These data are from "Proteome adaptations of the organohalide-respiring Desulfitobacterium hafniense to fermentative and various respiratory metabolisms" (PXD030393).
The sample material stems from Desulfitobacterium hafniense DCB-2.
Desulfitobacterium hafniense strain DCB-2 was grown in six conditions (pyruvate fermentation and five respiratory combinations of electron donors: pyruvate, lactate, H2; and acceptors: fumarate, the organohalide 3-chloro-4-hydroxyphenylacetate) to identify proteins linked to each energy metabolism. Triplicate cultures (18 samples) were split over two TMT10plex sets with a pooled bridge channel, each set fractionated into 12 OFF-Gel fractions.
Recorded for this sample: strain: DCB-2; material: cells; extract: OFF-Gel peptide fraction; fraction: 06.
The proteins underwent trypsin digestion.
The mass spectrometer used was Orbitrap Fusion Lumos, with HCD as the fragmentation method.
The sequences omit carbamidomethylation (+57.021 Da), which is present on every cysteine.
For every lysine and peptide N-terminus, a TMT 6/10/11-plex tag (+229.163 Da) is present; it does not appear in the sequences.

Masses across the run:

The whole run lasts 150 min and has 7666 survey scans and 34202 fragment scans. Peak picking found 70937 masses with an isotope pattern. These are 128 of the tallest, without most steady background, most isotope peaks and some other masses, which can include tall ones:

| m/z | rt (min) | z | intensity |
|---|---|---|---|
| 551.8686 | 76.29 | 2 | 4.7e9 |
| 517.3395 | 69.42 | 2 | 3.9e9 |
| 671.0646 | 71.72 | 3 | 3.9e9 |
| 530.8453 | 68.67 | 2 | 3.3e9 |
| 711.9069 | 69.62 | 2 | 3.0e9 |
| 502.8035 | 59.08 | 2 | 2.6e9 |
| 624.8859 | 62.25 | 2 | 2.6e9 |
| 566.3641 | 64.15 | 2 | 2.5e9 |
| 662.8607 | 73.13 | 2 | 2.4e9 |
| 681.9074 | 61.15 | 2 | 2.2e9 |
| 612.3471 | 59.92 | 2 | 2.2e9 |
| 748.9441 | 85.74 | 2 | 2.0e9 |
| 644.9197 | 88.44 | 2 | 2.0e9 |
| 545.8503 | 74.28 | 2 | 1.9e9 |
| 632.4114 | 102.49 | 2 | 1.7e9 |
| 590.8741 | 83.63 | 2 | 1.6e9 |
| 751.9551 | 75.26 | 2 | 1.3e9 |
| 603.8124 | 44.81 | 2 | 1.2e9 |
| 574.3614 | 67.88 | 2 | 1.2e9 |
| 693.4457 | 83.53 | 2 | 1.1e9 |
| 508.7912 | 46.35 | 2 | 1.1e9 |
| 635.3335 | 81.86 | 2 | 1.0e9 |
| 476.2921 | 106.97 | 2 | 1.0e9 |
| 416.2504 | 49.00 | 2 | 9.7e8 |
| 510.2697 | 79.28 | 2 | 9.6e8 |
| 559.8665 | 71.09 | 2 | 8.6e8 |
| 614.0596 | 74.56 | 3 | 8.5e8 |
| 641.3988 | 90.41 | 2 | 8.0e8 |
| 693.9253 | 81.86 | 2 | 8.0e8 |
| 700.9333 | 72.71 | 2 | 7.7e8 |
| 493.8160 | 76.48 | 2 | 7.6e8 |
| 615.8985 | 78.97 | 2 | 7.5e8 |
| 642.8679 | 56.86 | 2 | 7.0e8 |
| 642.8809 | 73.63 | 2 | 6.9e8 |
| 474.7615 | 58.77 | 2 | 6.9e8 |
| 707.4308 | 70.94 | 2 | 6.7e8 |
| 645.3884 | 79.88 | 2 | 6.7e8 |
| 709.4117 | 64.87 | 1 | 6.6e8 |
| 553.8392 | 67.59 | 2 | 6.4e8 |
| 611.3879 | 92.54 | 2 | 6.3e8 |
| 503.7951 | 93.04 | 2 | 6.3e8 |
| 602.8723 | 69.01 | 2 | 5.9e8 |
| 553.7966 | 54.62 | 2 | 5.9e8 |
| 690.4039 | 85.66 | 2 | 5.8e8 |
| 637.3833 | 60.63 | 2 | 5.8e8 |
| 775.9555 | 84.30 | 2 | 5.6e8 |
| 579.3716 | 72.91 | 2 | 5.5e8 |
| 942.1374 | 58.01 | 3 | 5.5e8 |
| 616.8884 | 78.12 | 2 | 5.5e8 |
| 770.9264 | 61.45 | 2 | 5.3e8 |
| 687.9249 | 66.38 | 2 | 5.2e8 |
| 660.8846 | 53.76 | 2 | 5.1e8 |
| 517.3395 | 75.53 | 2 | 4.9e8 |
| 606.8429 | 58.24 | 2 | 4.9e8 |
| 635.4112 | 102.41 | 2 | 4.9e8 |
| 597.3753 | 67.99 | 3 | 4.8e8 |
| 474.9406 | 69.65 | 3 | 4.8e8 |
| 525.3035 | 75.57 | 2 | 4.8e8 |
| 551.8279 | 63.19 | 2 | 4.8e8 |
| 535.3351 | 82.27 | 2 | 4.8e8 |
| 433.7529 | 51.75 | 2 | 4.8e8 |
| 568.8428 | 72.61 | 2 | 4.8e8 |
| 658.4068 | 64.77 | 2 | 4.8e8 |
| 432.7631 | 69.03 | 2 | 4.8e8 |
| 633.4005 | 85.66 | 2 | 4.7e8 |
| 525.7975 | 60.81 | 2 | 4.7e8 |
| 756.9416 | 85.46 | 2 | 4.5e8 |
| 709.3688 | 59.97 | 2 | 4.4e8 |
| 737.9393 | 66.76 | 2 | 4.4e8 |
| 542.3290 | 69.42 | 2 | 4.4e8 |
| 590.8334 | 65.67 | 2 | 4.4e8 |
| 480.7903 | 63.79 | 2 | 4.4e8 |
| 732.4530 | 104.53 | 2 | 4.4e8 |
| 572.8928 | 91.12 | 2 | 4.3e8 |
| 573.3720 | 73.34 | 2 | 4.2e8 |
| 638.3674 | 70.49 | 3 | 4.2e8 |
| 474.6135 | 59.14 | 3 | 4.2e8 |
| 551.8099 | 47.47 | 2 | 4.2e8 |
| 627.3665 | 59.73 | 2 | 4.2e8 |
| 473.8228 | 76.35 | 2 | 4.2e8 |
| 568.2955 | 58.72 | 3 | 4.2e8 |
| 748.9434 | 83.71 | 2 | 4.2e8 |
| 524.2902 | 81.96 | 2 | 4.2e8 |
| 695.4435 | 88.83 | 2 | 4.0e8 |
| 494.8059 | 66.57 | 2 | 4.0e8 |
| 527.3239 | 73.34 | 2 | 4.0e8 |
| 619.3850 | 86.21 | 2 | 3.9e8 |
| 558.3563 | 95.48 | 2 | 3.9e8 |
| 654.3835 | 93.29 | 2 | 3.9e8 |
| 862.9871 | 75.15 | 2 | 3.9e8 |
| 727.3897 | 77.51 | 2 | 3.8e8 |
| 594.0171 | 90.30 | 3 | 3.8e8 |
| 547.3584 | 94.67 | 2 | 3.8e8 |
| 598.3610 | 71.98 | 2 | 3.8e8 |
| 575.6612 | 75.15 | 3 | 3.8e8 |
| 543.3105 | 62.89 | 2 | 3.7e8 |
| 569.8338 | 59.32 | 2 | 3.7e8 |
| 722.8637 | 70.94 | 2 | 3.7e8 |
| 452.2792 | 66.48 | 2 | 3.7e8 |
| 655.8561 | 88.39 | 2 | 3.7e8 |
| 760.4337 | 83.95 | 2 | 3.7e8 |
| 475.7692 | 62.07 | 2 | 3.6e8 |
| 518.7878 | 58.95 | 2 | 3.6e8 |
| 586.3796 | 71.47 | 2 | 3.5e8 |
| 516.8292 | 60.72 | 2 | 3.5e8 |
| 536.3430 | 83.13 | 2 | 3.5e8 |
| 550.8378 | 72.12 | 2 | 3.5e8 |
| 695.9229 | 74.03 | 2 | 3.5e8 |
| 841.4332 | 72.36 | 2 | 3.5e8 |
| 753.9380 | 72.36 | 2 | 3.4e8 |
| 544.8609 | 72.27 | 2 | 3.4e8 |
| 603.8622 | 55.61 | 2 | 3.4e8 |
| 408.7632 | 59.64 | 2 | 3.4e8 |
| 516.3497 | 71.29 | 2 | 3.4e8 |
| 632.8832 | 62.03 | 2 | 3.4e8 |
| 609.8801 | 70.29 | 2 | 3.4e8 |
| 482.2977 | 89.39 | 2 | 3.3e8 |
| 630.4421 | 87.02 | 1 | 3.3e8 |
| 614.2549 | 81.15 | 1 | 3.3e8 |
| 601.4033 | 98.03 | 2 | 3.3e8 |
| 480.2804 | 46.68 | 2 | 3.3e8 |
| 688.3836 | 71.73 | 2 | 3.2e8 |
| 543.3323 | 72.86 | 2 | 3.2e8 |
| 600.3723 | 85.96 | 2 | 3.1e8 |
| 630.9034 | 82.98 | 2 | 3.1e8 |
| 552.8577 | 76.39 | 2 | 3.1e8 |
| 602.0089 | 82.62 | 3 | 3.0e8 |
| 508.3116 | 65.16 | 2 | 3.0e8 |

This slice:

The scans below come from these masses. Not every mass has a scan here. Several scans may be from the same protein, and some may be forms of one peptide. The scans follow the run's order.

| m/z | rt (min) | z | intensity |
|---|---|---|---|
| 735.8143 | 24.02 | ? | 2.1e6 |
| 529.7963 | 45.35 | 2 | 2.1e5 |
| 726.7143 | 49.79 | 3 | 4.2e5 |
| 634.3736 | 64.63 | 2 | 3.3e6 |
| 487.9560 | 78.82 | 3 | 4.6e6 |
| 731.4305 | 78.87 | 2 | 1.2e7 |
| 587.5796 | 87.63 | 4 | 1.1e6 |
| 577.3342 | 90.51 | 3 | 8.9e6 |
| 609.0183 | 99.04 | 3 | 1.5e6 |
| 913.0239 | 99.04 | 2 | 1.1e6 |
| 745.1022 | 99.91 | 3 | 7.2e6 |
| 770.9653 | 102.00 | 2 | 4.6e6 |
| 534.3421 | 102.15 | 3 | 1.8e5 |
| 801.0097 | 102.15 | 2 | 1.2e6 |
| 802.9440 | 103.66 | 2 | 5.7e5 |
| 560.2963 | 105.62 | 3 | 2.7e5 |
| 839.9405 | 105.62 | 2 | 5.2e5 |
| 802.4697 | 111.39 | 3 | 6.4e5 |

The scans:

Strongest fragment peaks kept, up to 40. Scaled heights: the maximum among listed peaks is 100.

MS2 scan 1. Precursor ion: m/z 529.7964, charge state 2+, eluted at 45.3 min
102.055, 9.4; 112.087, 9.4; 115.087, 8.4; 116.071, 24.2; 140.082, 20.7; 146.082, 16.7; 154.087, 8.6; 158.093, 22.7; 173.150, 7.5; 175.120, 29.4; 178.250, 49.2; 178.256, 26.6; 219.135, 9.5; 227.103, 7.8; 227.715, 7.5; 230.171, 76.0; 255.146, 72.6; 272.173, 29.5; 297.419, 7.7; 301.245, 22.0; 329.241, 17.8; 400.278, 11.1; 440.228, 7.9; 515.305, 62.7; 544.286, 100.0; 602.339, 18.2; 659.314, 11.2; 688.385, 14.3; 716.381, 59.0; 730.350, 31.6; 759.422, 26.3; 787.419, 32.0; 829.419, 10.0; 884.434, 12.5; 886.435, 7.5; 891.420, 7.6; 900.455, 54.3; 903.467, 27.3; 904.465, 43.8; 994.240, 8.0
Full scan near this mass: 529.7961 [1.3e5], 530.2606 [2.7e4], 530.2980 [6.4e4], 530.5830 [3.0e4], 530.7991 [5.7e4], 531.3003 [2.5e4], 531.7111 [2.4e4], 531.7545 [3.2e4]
Hits: {"VADSNAPR": "confident"}
Protein: Small ribosomal subunit protein bS16 (rpsP, B8FRL6)
Annotation: 175.120 [y1]; 272.173 [y2]; 544.286 [y5]; 659.314 [y6]; 730.350 [y7]; 329.241 [b1]; 400.278 [b2]; 515.305 [b3]; 602.339 [b4]; 716.381 [b5]; 787.419 [b6]; 158.093 [y1-17]; 255.146 [y2-17]; 440.228 [y4-17]; 301.245 [a1]; 688.385 [a5]; 759.422 [a6]; 112.087 [imm(R-17)]; 230.171 [whole tag]

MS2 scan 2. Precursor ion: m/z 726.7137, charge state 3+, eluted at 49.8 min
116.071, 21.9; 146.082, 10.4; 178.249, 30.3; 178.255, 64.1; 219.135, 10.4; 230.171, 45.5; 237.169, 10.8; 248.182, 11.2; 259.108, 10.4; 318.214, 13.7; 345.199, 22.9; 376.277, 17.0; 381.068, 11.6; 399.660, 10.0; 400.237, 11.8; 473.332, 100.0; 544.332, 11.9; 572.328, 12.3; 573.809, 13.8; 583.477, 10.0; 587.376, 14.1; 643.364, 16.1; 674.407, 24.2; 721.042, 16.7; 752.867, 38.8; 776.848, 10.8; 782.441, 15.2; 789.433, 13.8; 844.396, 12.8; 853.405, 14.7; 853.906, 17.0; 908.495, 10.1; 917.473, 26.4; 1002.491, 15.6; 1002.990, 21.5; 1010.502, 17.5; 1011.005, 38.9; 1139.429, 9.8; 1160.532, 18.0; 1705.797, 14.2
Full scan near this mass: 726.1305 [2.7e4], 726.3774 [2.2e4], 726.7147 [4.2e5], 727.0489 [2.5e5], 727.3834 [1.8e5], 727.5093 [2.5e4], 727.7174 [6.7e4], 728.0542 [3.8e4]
Hits: {"DNIARSSNSNTDSNPK": "confident"}
Protein: Flotillin-like protein FloA (floA, B8FYJ9)
Annotation: 376.277 [y1]; 473.332 [y2]; 237.169 [y2^2+]; 587.376 [y3]; 674.407 [y4]; 789.433 [y5]; 917.473 [y15^2+]; 345.199 [b1]; 572.328 [b3]; 643.364 [b4]; 400.237 [b5^2+]; 752.867 [b12^2+]; 1705.797 [b14]; 853.405 [b14^2+]; 782.441 [b5-17]; 844.396 [b14-18^2+]; 544.332 [a3]; 721.042 [p-17^3+]; 230.171 [whole tag]; 853.906 [b14^2+ isotope]

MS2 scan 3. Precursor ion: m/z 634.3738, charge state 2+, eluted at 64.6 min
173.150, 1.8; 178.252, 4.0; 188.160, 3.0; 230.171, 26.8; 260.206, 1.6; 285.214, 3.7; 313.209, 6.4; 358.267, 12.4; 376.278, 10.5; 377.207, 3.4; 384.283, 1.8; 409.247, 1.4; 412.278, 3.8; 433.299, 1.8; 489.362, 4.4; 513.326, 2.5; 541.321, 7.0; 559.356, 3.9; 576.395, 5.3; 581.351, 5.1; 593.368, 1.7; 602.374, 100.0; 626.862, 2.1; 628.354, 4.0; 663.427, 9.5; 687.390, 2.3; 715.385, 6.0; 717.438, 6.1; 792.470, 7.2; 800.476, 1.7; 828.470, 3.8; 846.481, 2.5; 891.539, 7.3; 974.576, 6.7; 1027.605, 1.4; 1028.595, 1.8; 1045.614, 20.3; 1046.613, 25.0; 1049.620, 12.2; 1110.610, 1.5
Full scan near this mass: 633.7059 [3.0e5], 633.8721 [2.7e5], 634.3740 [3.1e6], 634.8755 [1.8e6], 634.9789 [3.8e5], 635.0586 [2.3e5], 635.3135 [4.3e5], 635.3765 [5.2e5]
Hits: {"M[+15.9949]VESSLK": "confident"}
Protein: Binding-protein-dependent transport systems inner membrane component (Dhaf_1486, B8FP13)
Annotation: 376.278 [y1]; 489.362 [y2]; 576.395 [y3]; 663.427 [y4]; 792.470 [y5]; 891.539 [y6]; 377.207 [b1]; 358.267 [y1-18]; 412.278 [b2-64]; 541.321 [b3-64]; 628.354 [b4-64]; 715.385 [b5-64]; 828.470 [b6-64]; 602.374 [p-64^2+]; 230.171 [whole tag]

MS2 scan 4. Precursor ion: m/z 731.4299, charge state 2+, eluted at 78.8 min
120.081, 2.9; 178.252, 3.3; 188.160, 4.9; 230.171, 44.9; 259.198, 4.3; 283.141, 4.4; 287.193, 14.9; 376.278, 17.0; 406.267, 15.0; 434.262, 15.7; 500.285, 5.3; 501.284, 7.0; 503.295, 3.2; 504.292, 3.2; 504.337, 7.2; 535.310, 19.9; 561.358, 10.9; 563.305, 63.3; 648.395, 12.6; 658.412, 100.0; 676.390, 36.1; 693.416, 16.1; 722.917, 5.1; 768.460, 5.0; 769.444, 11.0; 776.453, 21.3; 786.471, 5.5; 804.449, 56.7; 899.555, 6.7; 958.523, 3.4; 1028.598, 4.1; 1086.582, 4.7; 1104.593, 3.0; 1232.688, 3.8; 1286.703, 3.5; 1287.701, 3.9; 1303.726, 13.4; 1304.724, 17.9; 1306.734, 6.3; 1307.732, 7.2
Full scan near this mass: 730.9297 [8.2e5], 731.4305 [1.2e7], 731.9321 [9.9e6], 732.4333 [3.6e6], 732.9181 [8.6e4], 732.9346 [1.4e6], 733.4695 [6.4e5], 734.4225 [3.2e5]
Hits: {"GFELQPGQK": "confident"}
Protein: Orotate phosphoribosyltransferase (pyrE, B8FT06)
Annotation: 376.278 [y1]; 504.337 [y2]; 561.358 [y3]; 658.412 [y4]; 786.471 [y5]; 899.555 [y6]; 1028.598 [y7]; 287.193 [b1]; 434.262 [b2]; 563.305 [b3]; 676.390 [b4]; 804.449 [b5]; 958.523 [b7]; 1086.582 [b8]; 769.444 [y5-17]; 259.198 [a1]; 406.267 [a2]; 535.310 [a3]; 648.395 [a4]; 776.453 [a5]; 722.917 [p-17^2+]; 283.141 [int. QPG]; 120.081 [imm(F)]; 230.171 [whole tag]

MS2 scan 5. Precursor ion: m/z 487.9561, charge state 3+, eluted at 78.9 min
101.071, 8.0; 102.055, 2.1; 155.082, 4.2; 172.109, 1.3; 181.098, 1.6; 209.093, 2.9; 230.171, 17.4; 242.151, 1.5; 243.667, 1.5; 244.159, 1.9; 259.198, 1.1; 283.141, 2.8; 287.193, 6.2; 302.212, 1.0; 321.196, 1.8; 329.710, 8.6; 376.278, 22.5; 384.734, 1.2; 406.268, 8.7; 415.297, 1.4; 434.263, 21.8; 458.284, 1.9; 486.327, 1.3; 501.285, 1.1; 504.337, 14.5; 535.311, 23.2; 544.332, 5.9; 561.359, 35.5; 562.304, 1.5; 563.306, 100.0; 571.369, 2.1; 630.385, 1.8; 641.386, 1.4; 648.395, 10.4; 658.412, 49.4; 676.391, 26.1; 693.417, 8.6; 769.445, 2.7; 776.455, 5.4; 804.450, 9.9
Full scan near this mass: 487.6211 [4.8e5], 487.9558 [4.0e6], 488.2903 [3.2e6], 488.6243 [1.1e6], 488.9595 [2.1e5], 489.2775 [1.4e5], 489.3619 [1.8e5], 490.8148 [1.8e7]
Same neutral mass as scan 4, in a different charge state and at about the same time. Shared peaks include scan 4's b2, b3, b4, b5, y1, y2, y3 and y4.
Hits: {"GFELQPGQK": "confident"}
Protein: Orotate phosphoribosyltransferase (pyrE, B8FT06)
Annotation: 376.278 [y1]; 504.337 [y2]; 561.359 [y3]; 658.412 [y4]; 329.710 [y4^2+]; 287.193 [b1]; 434.263 [b2]; 563.306 [b3]; 676.391 [b4]; 804.450 [b5]; 486.327 [y2-18]; 244.159 [y2-17^2+]; 544.332 [y3-17]; 641.386 [y4-17]; 321.196 [y4-17^2+]; 769.445 [y5-17]; 259.198 [a1]; 406.268 [a2]; 535.311 [a3]; 648.395 [a4]; 776.455 [a5]; 155.082 [int. PG]; 242.151 [int. LQ]; 283.141 [int. QPG]; 101.071 [imm(Q)]; 102.055 [imm(E)]; 230.171 [whole tag]

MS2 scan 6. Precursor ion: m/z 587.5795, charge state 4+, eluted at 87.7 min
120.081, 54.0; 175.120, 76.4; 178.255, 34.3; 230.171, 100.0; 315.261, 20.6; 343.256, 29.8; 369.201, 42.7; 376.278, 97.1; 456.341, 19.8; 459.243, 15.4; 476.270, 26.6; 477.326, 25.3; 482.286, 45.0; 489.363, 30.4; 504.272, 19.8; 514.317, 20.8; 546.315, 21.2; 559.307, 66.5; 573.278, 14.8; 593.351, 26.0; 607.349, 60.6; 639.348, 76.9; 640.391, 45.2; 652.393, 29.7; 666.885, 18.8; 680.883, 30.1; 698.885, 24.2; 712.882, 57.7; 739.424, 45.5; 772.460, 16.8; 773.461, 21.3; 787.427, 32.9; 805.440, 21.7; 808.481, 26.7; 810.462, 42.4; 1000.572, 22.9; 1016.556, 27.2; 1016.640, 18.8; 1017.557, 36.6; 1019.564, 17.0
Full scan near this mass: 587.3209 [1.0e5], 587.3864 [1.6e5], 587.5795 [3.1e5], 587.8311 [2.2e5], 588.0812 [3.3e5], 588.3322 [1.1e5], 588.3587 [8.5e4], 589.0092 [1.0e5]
Hits: {"IM[+15.9949]KEDGEFLASGIIGHR": "confident"}
Protein: Ribosomal protein L11 methyltransferase (prmA, B8FUN2)
Annotation: 175.120 [y1]; 369.201 [y3]; 482.286 [y4]; 652.393 [y6]; 739.424 [y7]; 810.462 [y8]; 343.256 [b1]; 546.315 [b5^2+]; 639.348 [b7^2+]; 712.882 [b8^2+]; 315.261 [a1]; 120.081 [imm(F)]; 230.171 [whole tag]

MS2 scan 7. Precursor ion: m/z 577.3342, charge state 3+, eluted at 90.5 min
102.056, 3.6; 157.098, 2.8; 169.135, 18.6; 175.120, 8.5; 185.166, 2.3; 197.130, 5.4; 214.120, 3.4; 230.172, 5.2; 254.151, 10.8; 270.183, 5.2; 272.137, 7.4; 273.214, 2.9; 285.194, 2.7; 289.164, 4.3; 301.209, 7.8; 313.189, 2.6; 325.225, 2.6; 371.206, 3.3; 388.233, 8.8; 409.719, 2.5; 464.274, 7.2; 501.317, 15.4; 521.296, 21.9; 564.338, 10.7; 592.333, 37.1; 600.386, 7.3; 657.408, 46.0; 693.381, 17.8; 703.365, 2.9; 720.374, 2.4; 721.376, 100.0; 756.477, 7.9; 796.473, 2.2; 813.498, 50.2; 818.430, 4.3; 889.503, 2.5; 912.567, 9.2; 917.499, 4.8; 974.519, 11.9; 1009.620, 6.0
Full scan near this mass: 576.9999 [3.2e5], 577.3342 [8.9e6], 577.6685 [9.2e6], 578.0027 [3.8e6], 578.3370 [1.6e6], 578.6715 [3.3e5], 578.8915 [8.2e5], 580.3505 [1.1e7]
Hits: {"AYGAEPVGVGVLVNR": "confident"}
Protein: Orotate phosphoribosyltransferase (pyrE, B8FT06)
Annotation: 175.120 [y1]; 289.164 [y2]; 388.233 [y3]; 501.317 [y4]; 600.386 [y5]; 657.408 [y6]; 756.477 [y7]; 813.498 [y8]; 912.567 [y9]; 1009.620 [y10]; 301.209 [b1]; 464.274 [b2]; 521.296 [b3]; 592.333 [b4]; 721.376 [b5]; 818.430 [b6]; 917.499 [b7]; 974.519 [b8]; 272.137 [y2-17]; 371.206 [y3-17]; 796.473 [y8-17]; 703.365 [b5-18]; 273.214 [a1]; 564.338 [a4]; 693.381 [a5]; 889.503 [a7]; 157.098 [int. VG]; 169.135 [int. PV-28]; 197.130 [int. PV]; 214.120 [int. VN]; 254.151 [int. PVG]; 270.183 [int. GVL]; 313.189 [int. VGVG]; 102.056 [imm(E)]; 230.172 [whole tag]

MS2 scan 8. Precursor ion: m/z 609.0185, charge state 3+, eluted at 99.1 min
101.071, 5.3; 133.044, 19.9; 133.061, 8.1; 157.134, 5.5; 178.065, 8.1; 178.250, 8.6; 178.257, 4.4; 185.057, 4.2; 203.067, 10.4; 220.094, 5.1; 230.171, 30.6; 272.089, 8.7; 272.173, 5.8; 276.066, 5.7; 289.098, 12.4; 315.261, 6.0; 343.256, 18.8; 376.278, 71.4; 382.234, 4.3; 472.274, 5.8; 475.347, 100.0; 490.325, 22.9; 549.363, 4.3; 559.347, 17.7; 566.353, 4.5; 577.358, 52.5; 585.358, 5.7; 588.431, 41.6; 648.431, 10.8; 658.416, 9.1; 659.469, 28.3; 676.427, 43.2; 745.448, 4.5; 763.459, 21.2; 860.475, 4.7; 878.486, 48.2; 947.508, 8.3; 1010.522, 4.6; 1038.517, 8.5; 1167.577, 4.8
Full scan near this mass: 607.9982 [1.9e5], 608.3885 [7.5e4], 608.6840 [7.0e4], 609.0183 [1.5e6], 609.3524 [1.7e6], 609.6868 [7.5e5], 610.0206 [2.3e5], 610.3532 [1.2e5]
Hits: {"LFSVSDCQAIVK": "confident"}
Protein: Putative RNA methylase (Dhaf_3242, B8G1K8)
Annotation: 376.278 [y1]; 475.347 [y2]; 588.431 [y3]; 659.469 [y4]; 343.256 [b1]; 490.325 [b2]; 577.358 [b3]; 676.427 [b4]; 763.459 [b5]; 878.486 [b6]; 1038.517 [b7]; 559.347 [b3-18]; 658.416 [b4-18]; 745.448 [b5-18]; 860.475 [b6-18]; 315.261 [a1]; 549.363 [a3]; 648.431 [a4]; 1010.522 [a7]; 185.057 [int. SD-18]; 203.067 [int. SD]; 276.066 [int. DC]; 289.098 [int. CQ]; 101.071 [imm(Q)]; 133.044 [imm(C(cam))]; 230.171 [whole tag]

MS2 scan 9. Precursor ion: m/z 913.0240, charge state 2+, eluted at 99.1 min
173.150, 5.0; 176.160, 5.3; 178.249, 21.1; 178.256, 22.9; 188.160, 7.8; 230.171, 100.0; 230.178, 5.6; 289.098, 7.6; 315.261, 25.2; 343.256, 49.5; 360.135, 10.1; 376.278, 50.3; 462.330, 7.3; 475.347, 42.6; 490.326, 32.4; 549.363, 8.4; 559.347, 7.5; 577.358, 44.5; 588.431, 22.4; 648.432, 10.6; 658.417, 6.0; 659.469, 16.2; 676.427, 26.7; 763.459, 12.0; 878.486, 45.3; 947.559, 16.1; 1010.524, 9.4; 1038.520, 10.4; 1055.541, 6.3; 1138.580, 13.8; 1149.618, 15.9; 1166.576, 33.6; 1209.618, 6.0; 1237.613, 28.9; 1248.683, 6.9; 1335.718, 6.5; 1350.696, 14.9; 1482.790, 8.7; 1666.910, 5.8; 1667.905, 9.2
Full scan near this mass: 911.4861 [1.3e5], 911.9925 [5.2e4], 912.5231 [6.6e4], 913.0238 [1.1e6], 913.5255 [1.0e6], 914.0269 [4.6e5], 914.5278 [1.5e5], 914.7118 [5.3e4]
The same neutral mass as scan 8, in a different charge state and at about the same time. Shared peaks include that scan's b4, b5, b6, b7, y1, y2, y3 and y4.
Hits: {"LFSVSDCQAIVK": "confident"}
Protein: Putative RNA methylase (Dhaf_3242, B8G1K8)
Annotation: 376.278 [y1]; 475.347 [y2]; 588.431 [y3]; 659.469 [y4]; 947.559 [y6]; 1149.618 [y8]; 1248.683 [y9]; 1335.718 [y10]; 1482.790 [y11]; 343.256 [b1]; 490.326 [b2]; 577.358 [b3]; 676.427 [b4]; 763.459 [b5]; 878.486 [b6]; 1038.520 [b7]; 1166.576 [b8]; 1237.613 [b9]; 1350.696 [b10]; 559.347 [b3-18]; 658.417 [b4-18]; 315.261 [a1]; 462.330 [a2]; 549.363 [a3]; 648.432 [a4]; 1010.524 [a7]; 1138.580 [a8]; 1209.618 [a9]; 289.098 [int. CQ]; 360.135 [int. CQA]; 230.171 [whole tag]

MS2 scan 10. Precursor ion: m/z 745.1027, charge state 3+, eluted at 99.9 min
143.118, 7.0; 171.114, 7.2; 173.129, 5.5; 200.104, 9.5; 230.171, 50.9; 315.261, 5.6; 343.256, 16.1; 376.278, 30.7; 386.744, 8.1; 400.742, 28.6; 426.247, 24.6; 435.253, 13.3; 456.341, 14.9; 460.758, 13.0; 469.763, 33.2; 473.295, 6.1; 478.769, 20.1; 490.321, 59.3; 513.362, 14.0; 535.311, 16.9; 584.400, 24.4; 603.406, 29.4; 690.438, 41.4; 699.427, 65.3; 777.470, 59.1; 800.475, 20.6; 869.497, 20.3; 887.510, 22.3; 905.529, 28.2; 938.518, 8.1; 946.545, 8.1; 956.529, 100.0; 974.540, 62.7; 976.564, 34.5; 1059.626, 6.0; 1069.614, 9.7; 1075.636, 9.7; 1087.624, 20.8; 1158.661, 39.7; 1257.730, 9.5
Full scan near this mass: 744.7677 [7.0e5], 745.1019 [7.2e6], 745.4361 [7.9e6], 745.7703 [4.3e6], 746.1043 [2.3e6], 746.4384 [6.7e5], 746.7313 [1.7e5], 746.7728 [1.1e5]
Hits: {"ILGADTSSLAVAQSSLNK": "confident"}
Protein: Aspartate carbamoyltransferase catalytic subunit (pyrB, B8FT13)
Annotation: 376.278 [y1]; 490.321 [y2]; 603.406 [y3]; 690.438 [y4]; 777.470 [y5]; 905.529 [y6]; 976.564 [y7]; 1075.636 [y8]; 343.256 [b1]; 456.341 [b2]; 513.362 [b3]; 584.400 [b4]; 699.427 [b5]; 800.475 [b6]; 887.510 [b7]; 974.540 [b8]; 1087.624 [b9]; 1158.661 [b10]; 1257.730 [b11]; 473.295 [y2-17]; 869.497 [b7-18]; 956.529 [b8-18]; 1069.614 [b9-18]; 315.261 [a1]; 946.545 [a8]; 1059.626 [a9]; 143.118 [int. LG-28]; 171.114 [int. LG]; 200.104 [int. AQ]; 230.171 [whole tag]

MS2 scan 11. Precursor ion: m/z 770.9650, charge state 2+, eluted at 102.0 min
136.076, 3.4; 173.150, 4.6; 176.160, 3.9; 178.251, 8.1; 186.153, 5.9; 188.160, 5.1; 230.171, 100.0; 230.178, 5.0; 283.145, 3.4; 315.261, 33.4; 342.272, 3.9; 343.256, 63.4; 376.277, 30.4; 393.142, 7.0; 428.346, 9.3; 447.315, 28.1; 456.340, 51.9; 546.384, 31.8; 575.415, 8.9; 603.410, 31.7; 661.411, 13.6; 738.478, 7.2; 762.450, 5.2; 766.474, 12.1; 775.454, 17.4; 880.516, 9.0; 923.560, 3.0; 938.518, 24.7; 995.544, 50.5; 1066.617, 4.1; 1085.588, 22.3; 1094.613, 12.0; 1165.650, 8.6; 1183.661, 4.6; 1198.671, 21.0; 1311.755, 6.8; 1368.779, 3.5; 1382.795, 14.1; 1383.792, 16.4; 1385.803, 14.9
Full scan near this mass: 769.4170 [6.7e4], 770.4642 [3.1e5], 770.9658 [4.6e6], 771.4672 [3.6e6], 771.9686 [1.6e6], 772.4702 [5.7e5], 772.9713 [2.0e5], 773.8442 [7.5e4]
Hits: {"LLFYNDVAK": "confident"}
Protein: histidine kinase (Dhaf_0916, B8FY92)
Annotation: 376.277 [y1]; 447.315 [y2]; 546.384 [y3]; 661.411 [y4]; 775.454 [y5]; 938.518 [y6]; 1085.588 [y7]; 1198.671 [y8]; 343.256 [b1]; 456.340 [b2]; 603.410 [b3]; 766.474 [b4]; 880.516 [b5]; 995.544 [b6]; 1094.613 [b7]; 1165.650 [b8]; 315.261 [a1]; 428.346 [a2]; 575.415 [a3]; 738.478 [a4]; 1066.617 [a7]; 762.450 [p-17^2+]; 393.142 [int. YND]; 136.076 [imm(Y)]; 230.171 [whole tag]

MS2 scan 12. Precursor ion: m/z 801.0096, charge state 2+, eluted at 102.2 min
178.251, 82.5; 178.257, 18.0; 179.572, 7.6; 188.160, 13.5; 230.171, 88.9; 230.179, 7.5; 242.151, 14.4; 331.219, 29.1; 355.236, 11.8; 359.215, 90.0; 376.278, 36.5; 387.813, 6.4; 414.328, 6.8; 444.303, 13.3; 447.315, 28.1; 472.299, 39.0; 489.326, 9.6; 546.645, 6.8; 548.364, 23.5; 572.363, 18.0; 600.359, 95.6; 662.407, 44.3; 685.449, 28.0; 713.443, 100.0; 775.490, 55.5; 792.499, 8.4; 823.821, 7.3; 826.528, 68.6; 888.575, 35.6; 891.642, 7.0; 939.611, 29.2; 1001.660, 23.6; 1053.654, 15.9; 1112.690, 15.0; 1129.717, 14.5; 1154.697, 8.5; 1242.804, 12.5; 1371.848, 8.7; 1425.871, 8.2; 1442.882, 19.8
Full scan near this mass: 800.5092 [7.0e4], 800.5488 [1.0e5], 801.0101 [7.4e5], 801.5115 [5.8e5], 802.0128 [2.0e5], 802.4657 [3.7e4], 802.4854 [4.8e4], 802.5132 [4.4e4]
Hits: {"EIQLILNTAK": "confident"}
Protein: Aspartate carbamoyltransferase catalytic subunit (pyrB, B8FT13)
Annotation: 376.278 [y1]; 447.315 [y2]; 548.364 [y3]; 662.407 [y4]; 775.490 [y5]; 888.575 [y6]; 1001.660 [y7]; 1129.717 [y8]; 1242.804 [y9]; 359.215 [b1]; 472.299 [b2]; 600.359 [b3]; 713.443 [b4]; 826.528 [b5]; 939.611 [b6]; 1053.654 [b7]; 1154.697 [b8]; 1112.690 [y8-17]; 331.219 [a1]; 444.303 [a2]; 572.363 [a3]; 685.449 [a4]; 792.499 [p-17^2+]; 242.151 [int. IQ]; 355.236 [int. IQL]; 230.171 [whole tag]

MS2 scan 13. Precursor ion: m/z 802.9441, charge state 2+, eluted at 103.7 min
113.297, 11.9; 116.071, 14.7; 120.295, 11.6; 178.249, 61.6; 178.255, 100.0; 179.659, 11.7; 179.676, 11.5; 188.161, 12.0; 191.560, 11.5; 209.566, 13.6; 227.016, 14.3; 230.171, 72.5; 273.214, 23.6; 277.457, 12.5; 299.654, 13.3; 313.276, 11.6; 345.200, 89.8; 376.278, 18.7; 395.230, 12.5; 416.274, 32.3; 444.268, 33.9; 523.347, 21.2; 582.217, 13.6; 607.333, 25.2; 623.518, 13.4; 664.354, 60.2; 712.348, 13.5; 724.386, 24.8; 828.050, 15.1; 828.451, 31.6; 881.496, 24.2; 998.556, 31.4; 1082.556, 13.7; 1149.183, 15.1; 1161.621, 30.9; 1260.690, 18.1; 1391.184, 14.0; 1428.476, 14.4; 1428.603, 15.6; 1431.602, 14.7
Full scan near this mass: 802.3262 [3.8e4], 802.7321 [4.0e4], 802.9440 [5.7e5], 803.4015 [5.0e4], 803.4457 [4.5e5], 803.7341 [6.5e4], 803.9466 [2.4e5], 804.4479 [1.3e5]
Hits: {"DVYGISW[+31.9898]FK": "fairly confident"}
Protein: Putative RNA methylase (Dhaf_3242, B8G1K8)
Annotation: 376.278 [y1]; 523.347 [y2]; 828.451 [y4]; 998.556 [y6]; 1161.621 [y7]; 1260.690 [y8]; 345.200 [b1]; 444.268 [b2]; 607.333 [b3]; 664.354 [b4]; 724.386 [y3-17]; 416.274 [a2]; 230.171 [whole tag]

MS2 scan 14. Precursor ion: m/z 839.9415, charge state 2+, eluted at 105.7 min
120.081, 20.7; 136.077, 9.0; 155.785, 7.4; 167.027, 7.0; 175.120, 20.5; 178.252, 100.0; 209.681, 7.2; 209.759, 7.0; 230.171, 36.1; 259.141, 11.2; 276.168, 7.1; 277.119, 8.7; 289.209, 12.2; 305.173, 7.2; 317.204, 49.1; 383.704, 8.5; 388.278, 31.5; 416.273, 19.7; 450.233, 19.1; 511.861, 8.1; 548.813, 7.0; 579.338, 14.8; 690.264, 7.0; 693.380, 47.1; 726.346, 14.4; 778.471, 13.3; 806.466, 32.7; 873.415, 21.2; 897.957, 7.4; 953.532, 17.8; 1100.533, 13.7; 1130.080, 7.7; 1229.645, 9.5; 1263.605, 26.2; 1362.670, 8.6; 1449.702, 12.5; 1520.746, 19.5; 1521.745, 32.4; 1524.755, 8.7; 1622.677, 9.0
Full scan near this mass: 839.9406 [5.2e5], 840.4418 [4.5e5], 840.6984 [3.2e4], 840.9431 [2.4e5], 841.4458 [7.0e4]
Hits: {"SVYNLFFESSTR": "confident"}
Protein: Aspartate carbamoyltransferase catalytic subunit (pyrB, B8FT13)
Annotation: 175.120 [y1]; 276.168 [y2]; 450.233 [y4]; 726.346 [y6]; 873.415 [y7]; 1100.533 [y9]; 1263.605 [y10]; 1362.670 [y11]; 317.204 [b1]; 416.273 [b2]; 579.338 [b3]; 693.380 [b4]; 806.466 [b5]; 953.532 [b6]; 1229.645 [b8]; 259.141 [y2-17]; 289.209 [a1]; 388.278 [a2]; 778.471 [a5]; 277.119 [int. FE]; 120.081 [imm(F)]; 136.077 [imm(Y)]; 230.171 [whole tag]

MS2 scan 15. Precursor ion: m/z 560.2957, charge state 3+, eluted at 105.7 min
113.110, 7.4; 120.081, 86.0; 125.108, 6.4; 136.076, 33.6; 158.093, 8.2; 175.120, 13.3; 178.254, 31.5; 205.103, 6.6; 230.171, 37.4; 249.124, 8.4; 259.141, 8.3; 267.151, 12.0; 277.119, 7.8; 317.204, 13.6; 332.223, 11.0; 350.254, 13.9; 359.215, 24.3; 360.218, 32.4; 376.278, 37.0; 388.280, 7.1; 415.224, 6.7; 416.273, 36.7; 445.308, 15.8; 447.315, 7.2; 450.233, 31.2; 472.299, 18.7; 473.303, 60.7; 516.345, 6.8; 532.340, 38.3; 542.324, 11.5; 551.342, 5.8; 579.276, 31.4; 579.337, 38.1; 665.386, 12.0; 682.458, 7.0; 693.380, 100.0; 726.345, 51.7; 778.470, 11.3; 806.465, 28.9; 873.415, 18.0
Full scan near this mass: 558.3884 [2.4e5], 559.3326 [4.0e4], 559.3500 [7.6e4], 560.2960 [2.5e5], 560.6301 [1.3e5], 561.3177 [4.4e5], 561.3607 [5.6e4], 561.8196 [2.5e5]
The same neutral mass as scan 14, at another charge and at about the same time. The peaks in common include scan 14's b2, b3, b4, b5, y1, y4, y6 and y7.
Hits: {"SVYNLFFESSTR": "confident"}
Protein: Aspartate carbamoyltransferase catalytic subunit (pyrB, B8FT13)
Annotation: 175.120 [y1]; 450.233 [y4]; 579.276 [y5]; 726.345 [y6]; 873.415 [y7]; 317.204 [b1]; 416.273 [b2]; 579.337 [b3]; 693.380 [b4]; 806.465 [b5]; 158.093 [y1-17]; 259.141 [y2-17]; 388.280 [a2]; 551.342 [a3]; 665.386 [a4]; 778.470 [a5]; 249.124 [int. FE-28]; 277.119 [int. FE]; 120.081 [imm(F)]; 136.076 [imm(Y)]; 230.171 [whole tag]

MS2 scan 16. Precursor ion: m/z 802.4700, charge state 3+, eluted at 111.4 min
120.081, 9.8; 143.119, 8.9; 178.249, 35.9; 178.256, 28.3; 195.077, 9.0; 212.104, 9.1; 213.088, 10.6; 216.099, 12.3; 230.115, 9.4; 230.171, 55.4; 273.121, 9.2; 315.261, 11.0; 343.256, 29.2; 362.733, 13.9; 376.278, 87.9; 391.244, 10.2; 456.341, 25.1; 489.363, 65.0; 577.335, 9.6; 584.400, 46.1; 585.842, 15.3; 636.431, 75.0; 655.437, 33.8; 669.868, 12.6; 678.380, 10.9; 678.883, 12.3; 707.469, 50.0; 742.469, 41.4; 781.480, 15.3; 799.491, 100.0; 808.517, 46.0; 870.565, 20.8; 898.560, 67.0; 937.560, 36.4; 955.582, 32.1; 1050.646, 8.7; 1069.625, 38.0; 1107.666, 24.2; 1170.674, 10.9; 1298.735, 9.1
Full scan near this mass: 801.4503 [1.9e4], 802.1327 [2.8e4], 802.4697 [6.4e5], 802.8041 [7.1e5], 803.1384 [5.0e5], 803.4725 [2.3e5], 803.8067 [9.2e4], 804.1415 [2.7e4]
Hits: {"ILQASGVGNTQGLETAFLK": "confident"}
Protein: DUF4317 family protein (Dhaf_2494, B8FUA8)
Annotation: 376.278 [y1]; 489.363 [y2]; 636.431 [y3]; 707.469 [y4]; 808.517 [y5]; 937.560 [y6]; 1050.646 [y7]; 1107.666 [y8]; 343.256 [b1]; 456.341 [b2]; 584.400 [b3]; 655.437 [b4]; 742.469 [b5]; 799.491 [b6]; 898.560 [b7]; 955.582 [b8]; 1069.625 [b9]; 1170.674 [b10]; 1298.735 [b11]; 781.480 [b6-18]; 315.261 [a1]; 870.565 [a7]; 212.104 [int. TQ-18]; 216.099 [int. NT]; 230.115 [int. TQ]; 273.121 [int. GNT]; 120.081 [imm(F)]; 230.171 [whole tag]

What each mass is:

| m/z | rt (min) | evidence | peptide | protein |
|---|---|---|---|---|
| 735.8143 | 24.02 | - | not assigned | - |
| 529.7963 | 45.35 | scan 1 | VADSNAPR | rpsP |
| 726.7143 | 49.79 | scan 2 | DNIARSSNSNTDSNPK | floA |
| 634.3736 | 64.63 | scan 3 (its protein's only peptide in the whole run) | M[+15.9949]VESSLK | Binding-protein-dependent transport systems inner membrane component (B8FP13) (rests on one peptide) |
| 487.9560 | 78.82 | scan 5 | GFELQPGQK | pyrE |
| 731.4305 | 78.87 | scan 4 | GFELQPGQK | pyrE |
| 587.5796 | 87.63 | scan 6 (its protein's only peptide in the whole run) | IM[+15.9949]KEDGEFLASGIIGHR | prmA (rests on one peptide) |
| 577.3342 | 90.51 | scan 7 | AYGAEPVGVGVLVNR | pyrE |
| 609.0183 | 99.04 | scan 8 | LFSVSDCQAIVK | Putative RNA methylase (B8G1K8) |
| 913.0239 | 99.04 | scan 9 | LFSVSDCQAIVK | Putative RNA methylase (B8G1K8) |
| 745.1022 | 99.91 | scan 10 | ILGADTSSLAVAQSSLNK | pyrB |
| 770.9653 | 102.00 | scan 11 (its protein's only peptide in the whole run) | LLFYNDVAK | histidine kinase (B8FY92) (rests on one peptide) |
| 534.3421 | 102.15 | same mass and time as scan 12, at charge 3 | EIQLILNTAK | pyrB |
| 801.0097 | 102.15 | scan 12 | EIQLILNTAK | pyrB |
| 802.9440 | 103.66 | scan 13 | DVYGISW[+31.9898]FK | Putative RNA methylase (B8G1K8) |
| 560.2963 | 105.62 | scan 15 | SVYNLFFESSTR | pyrB |
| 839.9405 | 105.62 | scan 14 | SVYNLFFESSTR | pyrB |
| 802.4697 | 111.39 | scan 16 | ILQASGVGNTQGLETAFLK | DUF4317 family protein (B8FUA8) |

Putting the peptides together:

- Scans 4, 5 and 7: 2 peptides of Orotate phosphoribosyltransferase (pyrE, B8FT06). These scans cover residues 108-116 and 139-153 of its 201 residues.
- Scans 8, 9 and 13: 2 peptides of Putative RNA methylase (Dhaf_3242, B8G1K8). These scans cover residues 104-115 and 124-132 of its 382 residues.
- Scans 10, 12, 14 and 15: 3 peptides of Aspartate carbamoyltransferase catalytic subunit (pyrB, B8FT13). These scans cover residues 18-27, 47-58 and 69-86 of its 312 residues.